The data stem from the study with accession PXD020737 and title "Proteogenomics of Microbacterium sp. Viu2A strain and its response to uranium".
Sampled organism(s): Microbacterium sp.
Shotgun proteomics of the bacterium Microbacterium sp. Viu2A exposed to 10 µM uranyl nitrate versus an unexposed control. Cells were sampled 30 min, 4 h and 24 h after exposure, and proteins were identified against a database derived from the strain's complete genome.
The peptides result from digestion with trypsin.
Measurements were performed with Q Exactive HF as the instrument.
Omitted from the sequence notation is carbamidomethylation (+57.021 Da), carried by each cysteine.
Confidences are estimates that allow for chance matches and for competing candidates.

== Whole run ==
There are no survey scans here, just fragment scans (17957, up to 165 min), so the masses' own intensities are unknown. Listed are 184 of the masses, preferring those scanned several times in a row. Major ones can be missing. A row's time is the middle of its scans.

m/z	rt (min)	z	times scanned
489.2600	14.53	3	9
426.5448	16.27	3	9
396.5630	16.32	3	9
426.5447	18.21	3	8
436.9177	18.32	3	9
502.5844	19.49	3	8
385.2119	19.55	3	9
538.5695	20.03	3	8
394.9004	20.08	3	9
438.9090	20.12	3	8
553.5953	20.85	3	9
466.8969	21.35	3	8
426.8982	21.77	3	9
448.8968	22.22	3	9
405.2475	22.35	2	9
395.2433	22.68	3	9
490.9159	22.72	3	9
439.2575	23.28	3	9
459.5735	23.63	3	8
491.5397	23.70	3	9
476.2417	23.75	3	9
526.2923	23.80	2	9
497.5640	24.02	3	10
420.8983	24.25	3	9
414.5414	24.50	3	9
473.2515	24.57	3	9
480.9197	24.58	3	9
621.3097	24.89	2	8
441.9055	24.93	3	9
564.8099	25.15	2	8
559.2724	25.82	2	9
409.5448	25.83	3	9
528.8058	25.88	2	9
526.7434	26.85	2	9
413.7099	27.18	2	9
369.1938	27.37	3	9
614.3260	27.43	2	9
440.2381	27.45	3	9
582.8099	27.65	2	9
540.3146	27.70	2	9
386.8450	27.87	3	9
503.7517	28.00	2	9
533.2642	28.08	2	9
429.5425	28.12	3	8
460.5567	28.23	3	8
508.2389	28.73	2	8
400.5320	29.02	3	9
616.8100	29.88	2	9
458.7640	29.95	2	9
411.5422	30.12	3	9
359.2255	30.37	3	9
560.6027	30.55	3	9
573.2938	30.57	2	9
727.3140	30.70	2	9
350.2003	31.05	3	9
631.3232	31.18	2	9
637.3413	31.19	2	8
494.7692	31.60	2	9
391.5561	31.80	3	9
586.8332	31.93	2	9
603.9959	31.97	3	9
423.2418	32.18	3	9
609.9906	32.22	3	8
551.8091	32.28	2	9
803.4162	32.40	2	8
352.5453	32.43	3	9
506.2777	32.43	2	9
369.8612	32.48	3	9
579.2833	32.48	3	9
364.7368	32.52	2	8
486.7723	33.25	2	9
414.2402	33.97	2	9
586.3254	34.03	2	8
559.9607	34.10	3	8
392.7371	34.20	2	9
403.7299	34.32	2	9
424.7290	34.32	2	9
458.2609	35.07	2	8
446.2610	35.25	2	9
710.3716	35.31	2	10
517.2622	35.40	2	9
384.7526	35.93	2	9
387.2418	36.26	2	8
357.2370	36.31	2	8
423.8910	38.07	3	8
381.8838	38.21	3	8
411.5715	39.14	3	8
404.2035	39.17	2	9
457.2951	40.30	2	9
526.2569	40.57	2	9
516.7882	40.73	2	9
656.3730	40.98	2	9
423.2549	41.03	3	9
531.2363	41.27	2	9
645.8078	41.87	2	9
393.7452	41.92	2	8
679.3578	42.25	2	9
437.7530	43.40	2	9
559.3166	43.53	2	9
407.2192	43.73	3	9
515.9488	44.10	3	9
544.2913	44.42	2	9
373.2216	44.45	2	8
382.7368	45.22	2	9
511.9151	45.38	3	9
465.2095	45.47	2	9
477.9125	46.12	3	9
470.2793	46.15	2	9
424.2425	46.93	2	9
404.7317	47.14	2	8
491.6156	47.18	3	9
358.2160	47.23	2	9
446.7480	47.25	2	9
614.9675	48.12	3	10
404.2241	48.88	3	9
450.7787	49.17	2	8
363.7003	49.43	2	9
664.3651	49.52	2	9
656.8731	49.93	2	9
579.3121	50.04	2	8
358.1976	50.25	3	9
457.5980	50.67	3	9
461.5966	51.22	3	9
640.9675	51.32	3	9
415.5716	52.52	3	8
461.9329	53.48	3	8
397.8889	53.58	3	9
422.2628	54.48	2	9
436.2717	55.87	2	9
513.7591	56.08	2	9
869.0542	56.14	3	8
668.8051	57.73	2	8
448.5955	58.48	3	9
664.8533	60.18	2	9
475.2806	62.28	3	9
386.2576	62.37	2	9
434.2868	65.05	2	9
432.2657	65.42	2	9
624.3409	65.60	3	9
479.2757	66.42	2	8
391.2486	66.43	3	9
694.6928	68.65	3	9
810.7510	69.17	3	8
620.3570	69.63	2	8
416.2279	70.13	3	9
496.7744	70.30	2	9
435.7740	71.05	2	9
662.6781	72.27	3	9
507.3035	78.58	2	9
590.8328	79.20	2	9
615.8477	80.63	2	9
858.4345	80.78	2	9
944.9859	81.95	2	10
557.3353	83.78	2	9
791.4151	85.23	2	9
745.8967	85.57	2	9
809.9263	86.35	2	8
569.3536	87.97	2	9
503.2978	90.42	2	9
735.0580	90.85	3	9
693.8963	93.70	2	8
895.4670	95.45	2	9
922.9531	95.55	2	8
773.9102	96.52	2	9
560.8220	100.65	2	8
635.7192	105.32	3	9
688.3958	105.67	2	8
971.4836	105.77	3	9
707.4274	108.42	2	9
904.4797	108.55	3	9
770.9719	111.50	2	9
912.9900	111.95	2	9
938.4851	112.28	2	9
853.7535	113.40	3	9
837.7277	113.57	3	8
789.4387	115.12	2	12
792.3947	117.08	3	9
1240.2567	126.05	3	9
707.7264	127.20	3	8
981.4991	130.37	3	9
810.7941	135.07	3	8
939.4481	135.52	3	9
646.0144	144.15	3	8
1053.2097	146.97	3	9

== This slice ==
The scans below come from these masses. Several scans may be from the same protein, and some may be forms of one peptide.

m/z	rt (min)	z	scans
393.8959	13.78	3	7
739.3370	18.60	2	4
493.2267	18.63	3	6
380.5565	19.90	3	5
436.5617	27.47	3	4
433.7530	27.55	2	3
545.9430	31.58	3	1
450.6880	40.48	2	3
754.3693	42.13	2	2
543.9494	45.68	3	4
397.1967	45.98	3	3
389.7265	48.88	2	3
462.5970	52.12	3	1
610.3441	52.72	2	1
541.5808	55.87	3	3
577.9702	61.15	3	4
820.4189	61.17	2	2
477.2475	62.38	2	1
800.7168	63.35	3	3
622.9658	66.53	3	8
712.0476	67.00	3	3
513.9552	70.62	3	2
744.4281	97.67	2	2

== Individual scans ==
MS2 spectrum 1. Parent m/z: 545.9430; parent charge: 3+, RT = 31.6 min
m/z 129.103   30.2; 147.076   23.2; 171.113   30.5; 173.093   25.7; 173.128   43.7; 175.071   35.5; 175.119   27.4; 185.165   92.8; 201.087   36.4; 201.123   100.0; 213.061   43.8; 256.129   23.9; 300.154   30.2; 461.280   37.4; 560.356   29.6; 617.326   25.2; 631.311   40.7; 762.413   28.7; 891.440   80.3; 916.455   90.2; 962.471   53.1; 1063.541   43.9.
Peaks accounted for:
* 461.280 = y(4)
* 560.356 = y(5) +V
* 762.413 = y(7) +DS
* 891.440 = y(8) +E
* 962.471 = y(9) +A
* 1063.541 = y(10) +T
* 617.326 = y(12)++ +AV
* 175.071 = b(2) +SS
* 129.103 = y(1)-H2O
* 256.129 = b(3)-H2O
* 147.076 = a(2)
* 300.154 = int(VEA)
Suggested sequence: SSVEAVTAEDSVSARK (almost certain)
Source protein: ABC transporter substrate-binding protein (PWF71_17410, A0AAJ5VBA7, Microbacterium maritypicum)

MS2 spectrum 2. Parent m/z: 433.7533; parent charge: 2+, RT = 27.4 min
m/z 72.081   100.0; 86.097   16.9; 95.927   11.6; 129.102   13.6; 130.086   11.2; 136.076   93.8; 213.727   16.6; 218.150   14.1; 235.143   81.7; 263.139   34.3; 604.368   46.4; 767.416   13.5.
Peaks accounted for:
* 218.150 = y(2) +AK
* 604.368 = y(6)
* 767.416 = y(7) +Y
* 263.139 = b(2) +VY
* 129.102 = y(1)-H2O
* 130.086 = y(1)-NH3
* 235.143 = a(2)
* 72.081 = imm(V)
* 136.076 = imm(Y)
Suggested sequence: VYVTSVAK (highly likely)
Source protein: Transcription termination/antitermination protein NusA (nusA, A0A4Y4B6R1, Microbacterium maritypicum)

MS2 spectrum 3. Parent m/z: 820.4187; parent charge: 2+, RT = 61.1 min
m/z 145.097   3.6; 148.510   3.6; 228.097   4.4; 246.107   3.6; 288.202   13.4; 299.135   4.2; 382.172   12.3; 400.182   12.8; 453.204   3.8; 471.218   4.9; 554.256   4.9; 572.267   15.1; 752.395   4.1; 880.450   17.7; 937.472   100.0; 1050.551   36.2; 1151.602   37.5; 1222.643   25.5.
Peaks accounted for:
* 288.202 = y(2) +LR
* 752.395 = y(6)
* 880.450 = y(8) +GA
* 937.472 = y(9) +G
* 1050.551 = y(10) +I
* 1151.602 = y(11) +T
* 1222.643 = y(12) +A
* 299.135 = b(4)-H2O
* 400.182 = b(5)-H2O
* 471.218 = b(6)-H2O
* 572.267 = b(7)-H2O
* 145.097 = a(2)
* 228.097 = int(TSG-H2O)
* 246.107 = int(TSG)
Suggested sequence: ATSGTATIGGATYAELR (highly likely)
Source protein: ATP-binding cassette domain-containing protein (PWF71_15430, A0AAJ6AMQ3, Microbacterium maritypicum)

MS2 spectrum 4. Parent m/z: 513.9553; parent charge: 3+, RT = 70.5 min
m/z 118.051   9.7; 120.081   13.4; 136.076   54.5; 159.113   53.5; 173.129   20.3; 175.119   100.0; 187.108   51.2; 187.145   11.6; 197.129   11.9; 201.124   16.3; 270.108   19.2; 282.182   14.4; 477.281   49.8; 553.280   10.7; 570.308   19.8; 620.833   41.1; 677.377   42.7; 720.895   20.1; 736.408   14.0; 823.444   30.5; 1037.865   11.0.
Peaks accounted for:
* 175.119 = y(1) +R
* 477.281 = y(8)++
* 570.308 = y(10)++ +AD
* 620.833 = y(11)++ +T
* 677.377 = y(12)++ +L
* 720.895 = y(13)++ +S
* 187.108 = b(2) +VS
* 736.408 = y(6)-NH3
* 823.444 = y(7)-NH3
* 282.182 = b(3)-H2O
* 159.113 = a(2)
* 173.129 = int(SL-CO)
* 201.124 = int(SL)
Suggested sequence: VSLTADLSPLRPDR (highly likely)
Source protein: Class II fructose-bisphosphatase (glpX, A0ACD4B3B9, Microbacterium maritypicum)

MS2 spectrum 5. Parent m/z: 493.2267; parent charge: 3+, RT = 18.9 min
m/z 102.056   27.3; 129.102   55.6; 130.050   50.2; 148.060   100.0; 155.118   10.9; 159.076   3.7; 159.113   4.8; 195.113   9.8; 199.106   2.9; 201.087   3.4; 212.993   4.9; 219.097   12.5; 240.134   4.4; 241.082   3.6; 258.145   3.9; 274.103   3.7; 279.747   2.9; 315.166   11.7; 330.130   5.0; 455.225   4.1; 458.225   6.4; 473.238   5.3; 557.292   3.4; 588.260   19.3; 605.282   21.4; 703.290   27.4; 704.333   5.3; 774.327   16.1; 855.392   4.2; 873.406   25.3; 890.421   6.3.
Peaks accounted for:
* 148.060 = y(1) +E
* 219.097 = y(2) +A
* 605.282 = y(5) +KEE
* 704.333 = y(6) +V
* 890.421 = y(8) +DA
* 315.166 = b(3) +KAD
* 473.238 = b(5) +SA
* 588.260 = b(6) +D
* 703.290 = b(7) +D
* 774.327 = b(8) +A
* 873.406 = b(9) +V
* 130.050 = y(1)-H2O
* 201.087 = y(2)-H2O
* 330.130 = y(3)-H2O
* 455.225 = b(5)-H2O
* 855.392 = b(9)-H2O
* 159.076 = int(SA)
* 240.134 = int(KE-H2O)
* 258.145 = int(KE)
* 274.103 = int(ADS)
* 458.225 = int(KEEA)
* 102.056 = imm(E)
Suggested sequence: KADSADDAVKEEAE (almost certain)
Source protein: Large ribosomal subunit protein uL29 (rpmC, A0A4Y4B184, Microbacterium maritypicum)

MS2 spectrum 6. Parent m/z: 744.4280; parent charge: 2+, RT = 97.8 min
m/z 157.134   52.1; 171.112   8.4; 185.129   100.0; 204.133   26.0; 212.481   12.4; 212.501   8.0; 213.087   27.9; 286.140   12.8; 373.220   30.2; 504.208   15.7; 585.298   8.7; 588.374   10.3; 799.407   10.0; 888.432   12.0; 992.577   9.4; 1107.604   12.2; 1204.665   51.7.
Peaks accounted for:
* 204.133 = y(2) +GK
* 588.374 = y(6)
* 992.577 = y(9) +YQL
* 1107.604 = y(10) +D
* 1204.665 = y(11) +P
* 185.129 = b(2) +AL
* 157.134 = a(2)
* 171.112 = int(IG)
* 213.087 = int(PD)
* 504.208 = int(PDYQ)
Suggested sequence: ALVPDYQLSLAIGK (highly likely)
Source protein: Transcription termination/antitermination protein NusA (nusA, A0A4Y4B6R1, Microbacterium maritypicum)

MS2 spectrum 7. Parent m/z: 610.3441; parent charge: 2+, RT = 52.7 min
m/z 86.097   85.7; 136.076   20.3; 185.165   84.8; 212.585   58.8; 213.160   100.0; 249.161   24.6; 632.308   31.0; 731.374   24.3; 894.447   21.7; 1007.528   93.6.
Peaks accounted for:
* 632.308 = y(5)
* 731.374 = y(6) +V
* 894.447 = y(7) +Y
* 1007.528 = y(8) +L
* 213.160 = b(2) +IV
* 185.165 = a(2)
* 86.097 = imm(L/I)
* 136.076 = imm(Y)
Suggested sequence: IVLYVNQNTR (highly likely)
Source protein: CDP-glycerol glycerophosphotransferase family protein (NMQ05_11555, A0ACD4B2J5, Microbacterium maritypicum)

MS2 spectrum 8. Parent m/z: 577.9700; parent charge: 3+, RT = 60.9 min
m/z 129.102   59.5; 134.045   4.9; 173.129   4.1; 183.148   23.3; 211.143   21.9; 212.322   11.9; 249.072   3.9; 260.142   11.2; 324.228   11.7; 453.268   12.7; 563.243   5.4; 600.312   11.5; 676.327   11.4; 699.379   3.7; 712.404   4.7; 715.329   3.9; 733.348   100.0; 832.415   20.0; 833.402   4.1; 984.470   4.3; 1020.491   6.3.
Peaks accounted for:
* 134.045 = y(1) +D
* 249.072 = y(2) +D
* 563.243 = y(5) +RGT
* 676.327 = y(6) +I
* 733.348 = y(7) +G
* 832.415 = y(8) +V
* 1020.491 = y(10) +ST
* 260.142 = b(2) +MK
* 712.404 = b(6)
* 715.329 = y(7)-H2O
* 183.148 = int(PI-CO)
* 211.143 = int(PI)
* 324.228 = int(PII)
* 453.268 = int(PIIE)
Suggested sequence: MKPIIESTVGIRGTDD (almost certain)
Source protein: Uncharacterized protein (MLI01_26230, A0A4Y4B7H5, Microbacterium maritypicum)

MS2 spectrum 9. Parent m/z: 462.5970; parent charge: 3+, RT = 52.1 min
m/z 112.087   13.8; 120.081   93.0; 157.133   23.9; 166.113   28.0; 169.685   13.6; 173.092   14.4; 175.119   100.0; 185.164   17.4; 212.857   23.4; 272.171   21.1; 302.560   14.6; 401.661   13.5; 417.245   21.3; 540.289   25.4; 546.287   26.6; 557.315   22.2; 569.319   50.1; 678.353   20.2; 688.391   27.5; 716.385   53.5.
Peaks accounted for:
* 175.119 = y(1) +R
* 166.113 = y(2)++ +R
* 557.315 = y(4) +PE
* 569.319 = b(6)
* 716.385 = b(7) +F
* 540.289 = y(4)-NH3
* 688.391 = a(7)
* 112.087 = imm(R-NH3)
* 120.081 = imm(F)
Suggested sequence: RNALGGFLPERR (highly likely)
Source protein: Pyruvate dehydrogenase (Acetyl-transferring), homodimeric type (aceE, A0ACD4BAR4, Microbacterium maritypicum)

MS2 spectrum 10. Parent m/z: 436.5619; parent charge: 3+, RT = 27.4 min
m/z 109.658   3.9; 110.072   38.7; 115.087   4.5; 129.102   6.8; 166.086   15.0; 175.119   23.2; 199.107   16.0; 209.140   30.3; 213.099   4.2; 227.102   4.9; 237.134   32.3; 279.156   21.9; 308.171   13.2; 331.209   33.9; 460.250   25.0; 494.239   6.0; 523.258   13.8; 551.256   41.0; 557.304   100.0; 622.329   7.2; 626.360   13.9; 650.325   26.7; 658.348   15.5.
Peaks accounted for:
* 175.119 = y(1) +R
* 331.209 = y(3) +GV
* 460.250 = y(4) +E
* 557.304 = y(5) +P
* 279.156 = y(5)++
* 658.348 = y(6) +T
* 237.134 = b(2) +HV
* 308.171 = b(3) +A
* 494.239 = b(5) +AD
* 551.256 = b(6) +G
* 650.325 = b(7) +V
* 209.140 = a(2)
* 523.258 = a(6)
* 622.329 = a(7)
* 199.107 = int(TP)
* 227.102 = int(PE)
* 110.072 = imm(H)
Suggested sequence: HVAADGVTPEGVR (almost certain)
Source protein: Transcription termination/antitermination protein NusA (nusA, A0A4Y4B6R1, Microbacterium maritypicum)

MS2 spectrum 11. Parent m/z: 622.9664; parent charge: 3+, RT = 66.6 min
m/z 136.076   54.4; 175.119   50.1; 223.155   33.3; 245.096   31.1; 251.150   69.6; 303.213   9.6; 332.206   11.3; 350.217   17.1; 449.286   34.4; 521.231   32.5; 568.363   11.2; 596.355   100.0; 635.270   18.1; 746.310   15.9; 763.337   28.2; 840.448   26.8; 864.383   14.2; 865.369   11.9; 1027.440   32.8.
Peaks accounted for:
* 175.119 = y(1) +R
* 521.231 = y(5)
* 635.270 = y(6) +N
* 763.337 = y(7) +Q
* 864.383 = y(8) +T
* 1027.440 = y(9) +Y
* 251.150 = b(2) +HL
* 350.217 = b(3) +V
* 449.286 = b(4) +V
* 596.355 = b(5) +F
* 840.448 = b(7) +PM(+15.99)
* 746.310 = y(7)-NH3
* 332.206 = b(3)-H2O
* 223.155 = a(2)
* 568.363 = a(5)
* 245.096 = int(PM(+15.99))
* 136.076 = imm(Y)
Suggested sequence: HLVVFPM(+15.99)YTQNGSSDR (almost certain)
Source protein: Uncharacterized protein (MLI01_26230, A0A4Y4B7H5, Microbacterium maritypicum)

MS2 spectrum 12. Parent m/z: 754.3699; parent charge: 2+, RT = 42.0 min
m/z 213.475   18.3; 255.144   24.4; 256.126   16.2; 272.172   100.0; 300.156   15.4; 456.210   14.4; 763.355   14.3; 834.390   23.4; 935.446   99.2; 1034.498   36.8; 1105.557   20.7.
Compared with scan 1, this peptide measures about 128.08 Da lighter. Moved by the same mass: scan 1's y(8) to 763.355 (y(7) here), y(9) to 834.390 (y(8) here), y(10) to 935.446 (y(9) here).
Peaks accounted for:
* 763.355 = y(7)
* 834.390 = y(8) +A
* 935.446 = y(9) +T
* 1034.498 = y(10) +V
* 1105.557 = y(11) +A
* 256.126 = b(3)-H2O
* 456.210 = b(5)-H2O
* 300.156 = int(VEA)
Suggested sequence: SSVEAVTAEDSVSAR (highly likely)
Source protein: ABC transporter substrate-binding protein (PWF71_17410, A0AAJ5VBA7, Microbacterium maritypicum)

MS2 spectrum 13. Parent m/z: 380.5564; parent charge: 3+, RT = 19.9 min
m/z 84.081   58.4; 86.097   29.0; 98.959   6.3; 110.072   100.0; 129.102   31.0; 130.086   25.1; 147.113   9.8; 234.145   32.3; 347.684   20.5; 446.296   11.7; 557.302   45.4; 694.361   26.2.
Peaks accounted for:
* 147.113 = y(1) +K
* 234.145 = y(2) +S
* 446.296 = y(4) +LV
* 557.302 = b(5)
* 694.361 = b(6) +H
* 347.684 = b(6)++
* 129.102 = y(1)-H2O
* 130.086 = y(1)-NH3
* 84.081 = imm(K-NH3)
* 86.097 = imm(L/I)
* 110.072 = imm(H)
Suggested sequence: RIASEHLVSK (highly likely)
Source protein: Class II fructose-bisphosphatase (glpX, A0ACD4B3B9, Microbacterium maritypicum)

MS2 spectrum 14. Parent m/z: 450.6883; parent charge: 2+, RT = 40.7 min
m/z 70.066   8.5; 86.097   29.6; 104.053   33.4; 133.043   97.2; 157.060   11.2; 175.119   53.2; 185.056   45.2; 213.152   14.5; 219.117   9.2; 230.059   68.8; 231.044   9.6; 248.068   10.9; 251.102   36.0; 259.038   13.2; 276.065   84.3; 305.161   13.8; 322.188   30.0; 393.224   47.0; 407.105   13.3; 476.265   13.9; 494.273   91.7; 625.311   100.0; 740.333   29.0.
Peaks accounted for:
* 175.119 = y(1) +R
* 322.188 = y(2) +F
* 393.224 = y(3) +A
* 494.273 = y(4) +T
* 625.311 = y(5) +M
* 740.333 = y(6) +D
* 276.065 = b(2) +CD
* 407.105 = b(3) +M
* 305.161 = y(2)-NH3
* 476.265 = y(4)-H2O
* 133.043 = a(1)
* 248.068 = a(2)
* 104.053 = imm(M)
Suggested sequence: CDMTAFR (almost certain)
Source protein: Uncharacterized protein (MLI01_26230, A0A4Y4B7H5, Microbacterium maritypicum)

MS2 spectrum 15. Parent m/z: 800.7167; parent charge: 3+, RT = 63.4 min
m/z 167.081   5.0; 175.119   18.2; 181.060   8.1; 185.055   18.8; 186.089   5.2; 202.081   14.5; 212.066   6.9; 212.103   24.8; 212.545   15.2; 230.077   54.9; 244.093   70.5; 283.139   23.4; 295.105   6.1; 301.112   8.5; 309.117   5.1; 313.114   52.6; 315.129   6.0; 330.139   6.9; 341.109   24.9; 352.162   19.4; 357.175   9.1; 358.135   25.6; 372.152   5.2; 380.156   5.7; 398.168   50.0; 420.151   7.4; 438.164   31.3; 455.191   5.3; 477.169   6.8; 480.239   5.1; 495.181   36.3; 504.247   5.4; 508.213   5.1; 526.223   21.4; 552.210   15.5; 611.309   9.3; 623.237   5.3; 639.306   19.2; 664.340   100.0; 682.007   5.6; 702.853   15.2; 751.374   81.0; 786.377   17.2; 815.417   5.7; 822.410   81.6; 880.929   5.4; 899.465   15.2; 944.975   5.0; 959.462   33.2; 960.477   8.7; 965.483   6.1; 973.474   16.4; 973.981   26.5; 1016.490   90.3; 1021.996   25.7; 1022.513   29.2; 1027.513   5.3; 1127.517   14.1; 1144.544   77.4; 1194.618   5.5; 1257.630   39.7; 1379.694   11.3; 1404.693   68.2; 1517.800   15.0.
Peaks accounted for:
* 175.119 = y(1) +R
* 664.340 = y(6)
* 751.374 = y(7) +S
* 822.410 = y(8) +A
* 959.462 = y(9) +H
* 480.239 = y(9)++
* 1016.490 = y(10) +G
* 1144.544 = y(11) +Q
* 1257.630 = y(12) +I
* 1404.693 = y(13) +F
* 702.853 = y(13)++
* 1517.800 = y(14) +I
* 880.929 = y(16)++ +DQ
* 944.975 = y(18)++ +GA
* 973.474 = y(19)++ +G
* 1021.996 = y(20)++ +P
* 244.093 = b(3) +GAD
* 358.135 = b(4) +N
* 455.191 = b(5) +P
* 1127.517 = y(11)-NH3
* 341.109 = b(4)-NH3
* 438.164 = b(5)-NH3
* 495.181 = b(6)-NH3
* 552.210 = b(7)-NH3
* 623.237 = b(8)-NH3
* 330.139 = a(4)
* 186.089 = int(QG)
* 202.081 = int(DN-CO)
* 212.103 = int(NP)
* 230.077 = int(DN)
* 283.139 = int(PGGA)
* 301.112 = int(ADN)
* 315.129 = int(ADQ)
* 357.175 = int(DQI)
* 372.152 = int(GADQ)
* 398.168 = int(ADNP)
* 504.247 = int(DQIF)
* 526.223 = int(PGGADQ)
* 973.981 = y(19)++ isotope
Suggested sequence: GADNPGGADQIFIQGHASPGTYAR (almost certain)
Source protein: Pyruvate dehydrogenase (Acetyl-transferring), homodimeric type (aceE, A0ACD4BAR4, Microbacterium maritypicum)

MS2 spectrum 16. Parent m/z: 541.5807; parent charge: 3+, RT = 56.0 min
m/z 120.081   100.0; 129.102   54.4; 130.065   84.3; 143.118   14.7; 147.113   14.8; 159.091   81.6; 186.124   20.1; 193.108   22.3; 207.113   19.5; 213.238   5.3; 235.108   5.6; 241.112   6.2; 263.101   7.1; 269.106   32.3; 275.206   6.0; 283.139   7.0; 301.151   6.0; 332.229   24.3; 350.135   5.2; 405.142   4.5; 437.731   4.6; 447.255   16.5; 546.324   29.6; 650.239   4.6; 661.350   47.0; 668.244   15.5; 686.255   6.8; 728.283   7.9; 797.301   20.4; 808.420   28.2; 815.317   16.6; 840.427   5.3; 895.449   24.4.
Peaks accounted for:
* 147.113 = y(1) +K
* 275.206 = y(2) +K
* 332.229 = y(3) +G
* 447.255 = y(4) +D
* 546.324 = y(5) +V
* 661.350 = y(6) +D
* 808.420 = y(7) +F
* 895.449 = y(8) +S
* 269.106 = b(2) +HM
* 728.283 = b(6)
* 815.317 = b(7) +S
* 129.102 = y(1)-H2O
* 797.301 = b(7)-H2O
* 241.112 = a(2)
* 186.124 = int(GK)
* 207.113 = int(SF-CO)
* 235.108 = int(SF)
* 263.101 = int(FD)
* 301.151 = int(DGK)
* 350.135 = int(SFD)
* 405.142 = int(MGTD)
* 120.081 = imm(F)
* 159.091 = imm(W)
Suggested sequence: HMGTDWSFDVDGKK (almost certain)
Source protein: Molecular chaperone DnaK (dnaK, A0ACD4B5A9, Microbacterium maritypicum)

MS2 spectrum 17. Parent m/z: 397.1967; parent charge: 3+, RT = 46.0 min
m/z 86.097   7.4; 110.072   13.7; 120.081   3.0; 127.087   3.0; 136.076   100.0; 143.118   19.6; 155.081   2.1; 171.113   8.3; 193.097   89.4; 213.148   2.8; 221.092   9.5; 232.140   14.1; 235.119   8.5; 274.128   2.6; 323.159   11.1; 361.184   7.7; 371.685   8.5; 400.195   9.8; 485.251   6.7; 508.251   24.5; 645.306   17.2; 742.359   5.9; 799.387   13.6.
Peaks accounted for:
* 232.140 = y(2) +GR
* 361.184 = y(3) +E
* 508.251 = y(4) +F
* 645.306 = y(5) +H
* 323.159 = y(5)++
* 742.359 = y(6) +P
* 371.685 = y(6)++
* 799.387 = y(7) +G
* 400.195 = y(7)++
* 485.251 = y(9)++ +GL
* 221.092 = b(2) +GY
* 193.097 = a(2)
* 127.087 = int(GP-CO)
* 143.118 = int(GL-CO)
* 155.081 = int(GP)
* 171.113 = int(GL)
* 235.119 = int(PH)
* 86.097 = imm(L/I)
* 110.072 = imm(H)
* 120.081 = imm(F)
* 136.076 = imm(Y)
Suggested sequence: GYGLGPHFEGR (almost certain)
Source protein: Pyruvate dehydrogenase (Acetyl-transferring), homodimeric type (aceE, A0ACD4BAR4, Microbacterium maritypicum)

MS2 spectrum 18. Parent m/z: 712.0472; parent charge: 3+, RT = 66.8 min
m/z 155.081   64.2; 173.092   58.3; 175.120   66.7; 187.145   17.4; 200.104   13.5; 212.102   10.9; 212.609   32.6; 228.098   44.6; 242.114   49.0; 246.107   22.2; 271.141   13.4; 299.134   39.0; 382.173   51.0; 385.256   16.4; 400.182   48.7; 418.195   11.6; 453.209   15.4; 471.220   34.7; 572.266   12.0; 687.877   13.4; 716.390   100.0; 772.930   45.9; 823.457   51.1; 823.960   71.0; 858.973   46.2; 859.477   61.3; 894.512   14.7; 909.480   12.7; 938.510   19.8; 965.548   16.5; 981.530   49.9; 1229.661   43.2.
Peaks accounted for:
* 175.120 = y(1) +R
* 385.256 = y(3) +PL
* 687.877 = y(12)++
* 716.390 = y(13)++ +G
* 772.930 = y(14)++ +I
* 823.457 = y(15)++ +T
* 858.973 = y(16)++ +A
* 981.530 = y(19)++ +SGT
* 173.092 = b(2) +AT
* 418.195 = b(5) +SGT
* 894.512 = y(7)-NH3
* 965.548 = y(8)-NH3
* 1229.661 = y(10)-NH3
* 155.081 = b(2)-H2O
* 242.114 = b(3)-H2O
* 299.134 = b(4)-H2O
* 400.182 = b(5)-H2O
* 471.220 = b(6)-H2O
* 572.266 = b(7)-H2O
* 228.098 = int(TSG-H2O)
* 246.107 = int(TSG)
* 823.960 = y(15)++ isotope
* 859.477 = y(16)++ isotope
Suggested sequence: ATSGTATIGGATYAELRQPLR (highly likely)
Source protein: ATP-binding cassette domain-containing protein (PWF71_15430, A0AAJ6AMQ3, Microbacterium maritypicum)

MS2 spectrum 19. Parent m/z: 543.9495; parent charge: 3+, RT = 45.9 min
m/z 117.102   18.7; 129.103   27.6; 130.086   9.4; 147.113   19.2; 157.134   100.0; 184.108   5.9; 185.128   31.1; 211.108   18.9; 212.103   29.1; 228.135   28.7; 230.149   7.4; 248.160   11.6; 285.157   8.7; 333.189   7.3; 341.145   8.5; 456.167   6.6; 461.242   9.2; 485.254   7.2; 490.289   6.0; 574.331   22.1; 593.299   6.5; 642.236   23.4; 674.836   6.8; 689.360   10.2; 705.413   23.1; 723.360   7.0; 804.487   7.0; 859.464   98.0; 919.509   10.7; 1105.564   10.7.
Peaks accounted for:
* 147.113 = y(1) +K
* 248.160 = y(2) +T
* 490.289 = y(4) +EI
* 705.413 = y(6) +SK
* 804.487 = y(7) +V
* 919.509 = y(8) +D
* 1105.564 = y(10) +DA
* 674.836 = y(12)++ +NE
* 723.360 = y(13)++ +P
* 185.128 = b(2) +AL
* 129.103 = y(1)-H2O
* 130.086 = y(1)-NH3
* 230.149 = y(2)-H2O
* 157.134 = a(2)
* 184.108 = int(PN-CO)
* 212.103 = int(PN)
* 341.145 = int(PNE)
* 642.236 = int(PNEDAD)
Suggested sequence: ALPNEDADVSKEITK (almost certain)
Source protein: Dihydrolipoyl dehydrogenase (lpdA, A0ACD4B9U1, Microbacterium maritypicum)

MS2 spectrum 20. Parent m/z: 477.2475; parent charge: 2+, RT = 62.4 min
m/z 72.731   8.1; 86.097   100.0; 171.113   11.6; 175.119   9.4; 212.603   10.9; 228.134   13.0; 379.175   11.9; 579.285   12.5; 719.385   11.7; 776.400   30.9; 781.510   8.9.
Peaks accounted for:
* 175.119 = y(1) +R
* 379.175 = y(3) +GM(+15.99)
* 171.113 = b(2) +IG
* 228.134 = b(3) +G
* 719.385 = y(7)-CH4SO
* 776.400 = y(8)-CH4SO
* 86.097 = imm(L/I)
Suggested sequence: IGGFSLGM(+15.99)R (almost certain)
Source protein: ATP-binding cassette domain-containing protein (PWF71_15430, A0AAJ6AMQ3, Microbacterium maritypicum)

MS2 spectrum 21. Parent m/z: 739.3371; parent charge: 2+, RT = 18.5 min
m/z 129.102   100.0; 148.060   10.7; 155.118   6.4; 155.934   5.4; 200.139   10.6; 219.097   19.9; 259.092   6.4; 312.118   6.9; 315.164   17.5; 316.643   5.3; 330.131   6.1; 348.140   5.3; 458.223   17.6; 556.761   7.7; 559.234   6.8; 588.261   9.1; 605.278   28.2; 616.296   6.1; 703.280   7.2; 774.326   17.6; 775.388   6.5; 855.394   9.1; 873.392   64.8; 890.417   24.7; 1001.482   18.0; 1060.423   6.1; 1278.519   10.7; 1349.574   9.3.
Same neutral mass as scan 5, in a different charge state and at about the same time. The peaks in common include scan 5's b(6), b(7), b(8), b(9), y(1), y(2), y(5) and y(8).
Peaks accounted for:
* 148.060 = y(1) +E
* 219.097 = y(2) +A
* 348.140 = y(3) +E
* 605.278 = y(5) +KE
* 775.388 = y(7) +AV
* 890.417 = y(8) +D
* 1278.519 = y(12)
* 1349.574 = y(13) +A
* 200.139 = b(2) +KA
* 315.164 = b(3) +D
* 588.261 = b(6) +SAD
* 703.280 = b(7) +D
* 774.326 = b(8) +A
* 873.392 = b(9) +V
* 1001.482 = b(10) +K
* 330.131 = y(3)-H2O
* 855.394 = b(9)-H2O
* 556.761 = b(11)-H2O++
* 259.092 = int(EE)
* 458.223 = int(KEEA)
Suggested sequence: KADSADDAVKEEAE (almost certain)
Source protein: Large ribosomal subunit protein uL29 (rpmC, A0A4Y4B184, Microbacterium maritypicum)

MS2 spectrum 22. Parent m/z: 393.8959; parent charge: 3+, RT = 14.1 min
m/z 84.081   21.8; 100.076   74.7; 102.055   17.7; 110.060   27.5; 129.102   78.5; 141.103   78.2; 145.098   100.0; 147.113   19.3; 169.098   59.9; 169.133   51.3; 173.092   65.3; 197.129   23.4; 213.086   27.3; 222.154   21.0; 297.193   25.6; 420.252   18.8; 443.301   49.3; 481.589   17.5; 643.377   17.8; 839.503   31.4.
Peaks accounted for:
* 147.113 = y(1) +K
* 443.301 = y(4) +PAK
* 222.154 = y(4)++
* 643.377 = y(6) +EA
* 839.503 = y(8) +PV
* 420.252 = y(8)++
* 173.092 = b(2) +AT
* 129.102 = y(1)-H2O
* 145.098 = a(2)
* 297.193 = int(PAK)
* 84.081 = imm(K-NH3)
* 102.055 = imm(E)
Suggested sequence: ATPAPVEAPAKK (highly likely)
Source protein: Large ribosomal subunit protein uL29 (rpmC, A0A4Y4B184, Microbacterium maritypicum)

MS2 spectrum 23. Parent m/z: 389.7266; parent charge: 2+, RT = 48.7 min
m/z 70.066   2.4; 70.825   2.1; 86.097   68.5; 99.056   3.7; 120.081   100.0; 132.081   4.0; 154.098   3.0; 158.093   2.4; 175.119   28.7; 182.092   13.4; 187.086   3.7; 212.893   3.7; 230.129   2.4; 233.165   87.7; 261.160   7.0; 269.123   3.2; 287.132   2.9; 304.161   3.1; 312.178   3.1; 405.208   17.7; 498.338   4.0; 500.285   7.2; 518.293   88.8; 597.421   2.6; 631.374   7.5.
Peaks accounted for: nothing assigned
Suggested sequence: none found

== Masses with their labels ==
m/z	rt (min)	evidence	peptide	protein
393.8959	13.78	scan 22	ATPAPVEAPAKK	rpmC
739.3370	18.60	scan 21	KADSADDAVKEEAE	rpmC
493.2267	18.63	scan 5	KADSADDAVKEEAE	rpmC
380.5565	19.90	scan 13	RIASEHLVSK	glpX
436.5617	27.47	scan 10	HVAADGVTPEGVR	nusA
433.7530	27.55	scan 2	VYVTSVAK	nusA
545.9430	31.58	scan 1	SSVEAVTAEDSVSARK	ABC transporter substrate-binding protein (A0AAJ5VBA7)
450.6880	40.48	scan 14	CDMTAFR	Uncharacterized protein (A0A4Y4B7H5)
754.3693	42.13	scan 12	SSVEAVTAEDSVSAR	ABC transporter substrate-binding protein (A0AAJ5VBA7)
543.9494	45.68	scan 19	ALPNEDADVSKEITK	lpdA
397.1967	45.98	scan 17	GYGLGPHFEGR	aceE
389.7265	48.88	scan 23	unknown	-
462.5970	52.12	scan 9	RNALGGFLPERR	aceE
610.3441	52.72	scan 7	IVLYVNQNTR	CDP-glycerol glycerophosphotransferase family protein (A0ACD4B2J5)
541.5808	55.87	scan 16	HMGTDWSFDVDGKK	dnaK
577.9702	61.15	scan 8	MKPIIESTVGIRGTDD	Uncharacterized protein (A0A4Y4B7H5)
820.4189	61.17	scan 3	ATSGTATIGGATYAELR	ATP-binding cassette domain-containing protein (A0AAJ6AMQ3)
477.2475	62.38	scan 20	IGGFSLGM(+15.99)R	ATP-binding cassette domain-containing protein (A0AAJ6AMQ3)
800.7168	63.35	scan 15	GADNPGGADQIFIQGHASPGTYAR	aceE
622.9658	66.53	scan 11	HLVVFPM(+15.99)YTQNGSSDR	Uncharacterized protein (A0A4Y4B7H5)
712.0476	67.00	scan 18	ATSGTATIGGATYAELRQPLR	ATP-binding cassette domain-containing protein (A0AAJ6AMQ3)
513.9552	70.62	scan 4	VSLTADLSPLRPDR	glpX
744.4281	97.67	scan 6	ALVPDYQLSLAIGK	nusA

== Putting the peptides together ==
- Scans 1 and 12: 2 peptides of ABC transporter substrate-binding protein (PWF71_17410, A0AAJ5VBA7, Microbacterium maritypicum). These scans cover residues 120-135 of its 498 residues.
- Scans 2, 6 and 10: 3 peptides of Transcription termination/antitermination protein NusA (nusA, A0A4Y4B6R1, Microbacterium maritypicum). These scans cover residues 37-49, 162-169 and 289-302 of its 327 residues.
- Scans 3, 18 and 20: 3 peptides of ATP-binding cassette domain-containing protein (PWF71_15430, A0AAJ6AMQ3, Microbacterium maritypicum). These scans cover residues 58-78 and 130-138 of its 666 residues.
- Scans 4 and 13: 2 peptides of Class II fructose-bisphosphatase (glpX, A0ACD4B3B9, Microbacterium maritypicum). These scans cover residues 2-15 and 317-326 of its 328 residues.
- Scans 5, 21 and 22: 2 peptides of Large ribosomal subunit protein uL29 (rpmC, A0A4Y4B184, Microbacterium maritypicum). These scans cover residues 73-84 and 92-105 of its 105 residues.
- Scans 8, 11 and 14: 3 peptides of Uncharacterized protein (MLI01_26230, A0A4Y4B7H5, Microbacterium maritypicum). These scans cover residues 126-141, 287-293 and 464-479 of its 479 residues.
- Scans 9, 15 and 17: 3 peptides of Pyruvate dehydrogenase (Acetyl-transferring), homodimeric type (aceE, A0ACD4BAR4, Microbacterium maritypicum). These scans cover residues 134-157, 402-412 and 468-479 of its 908 residues.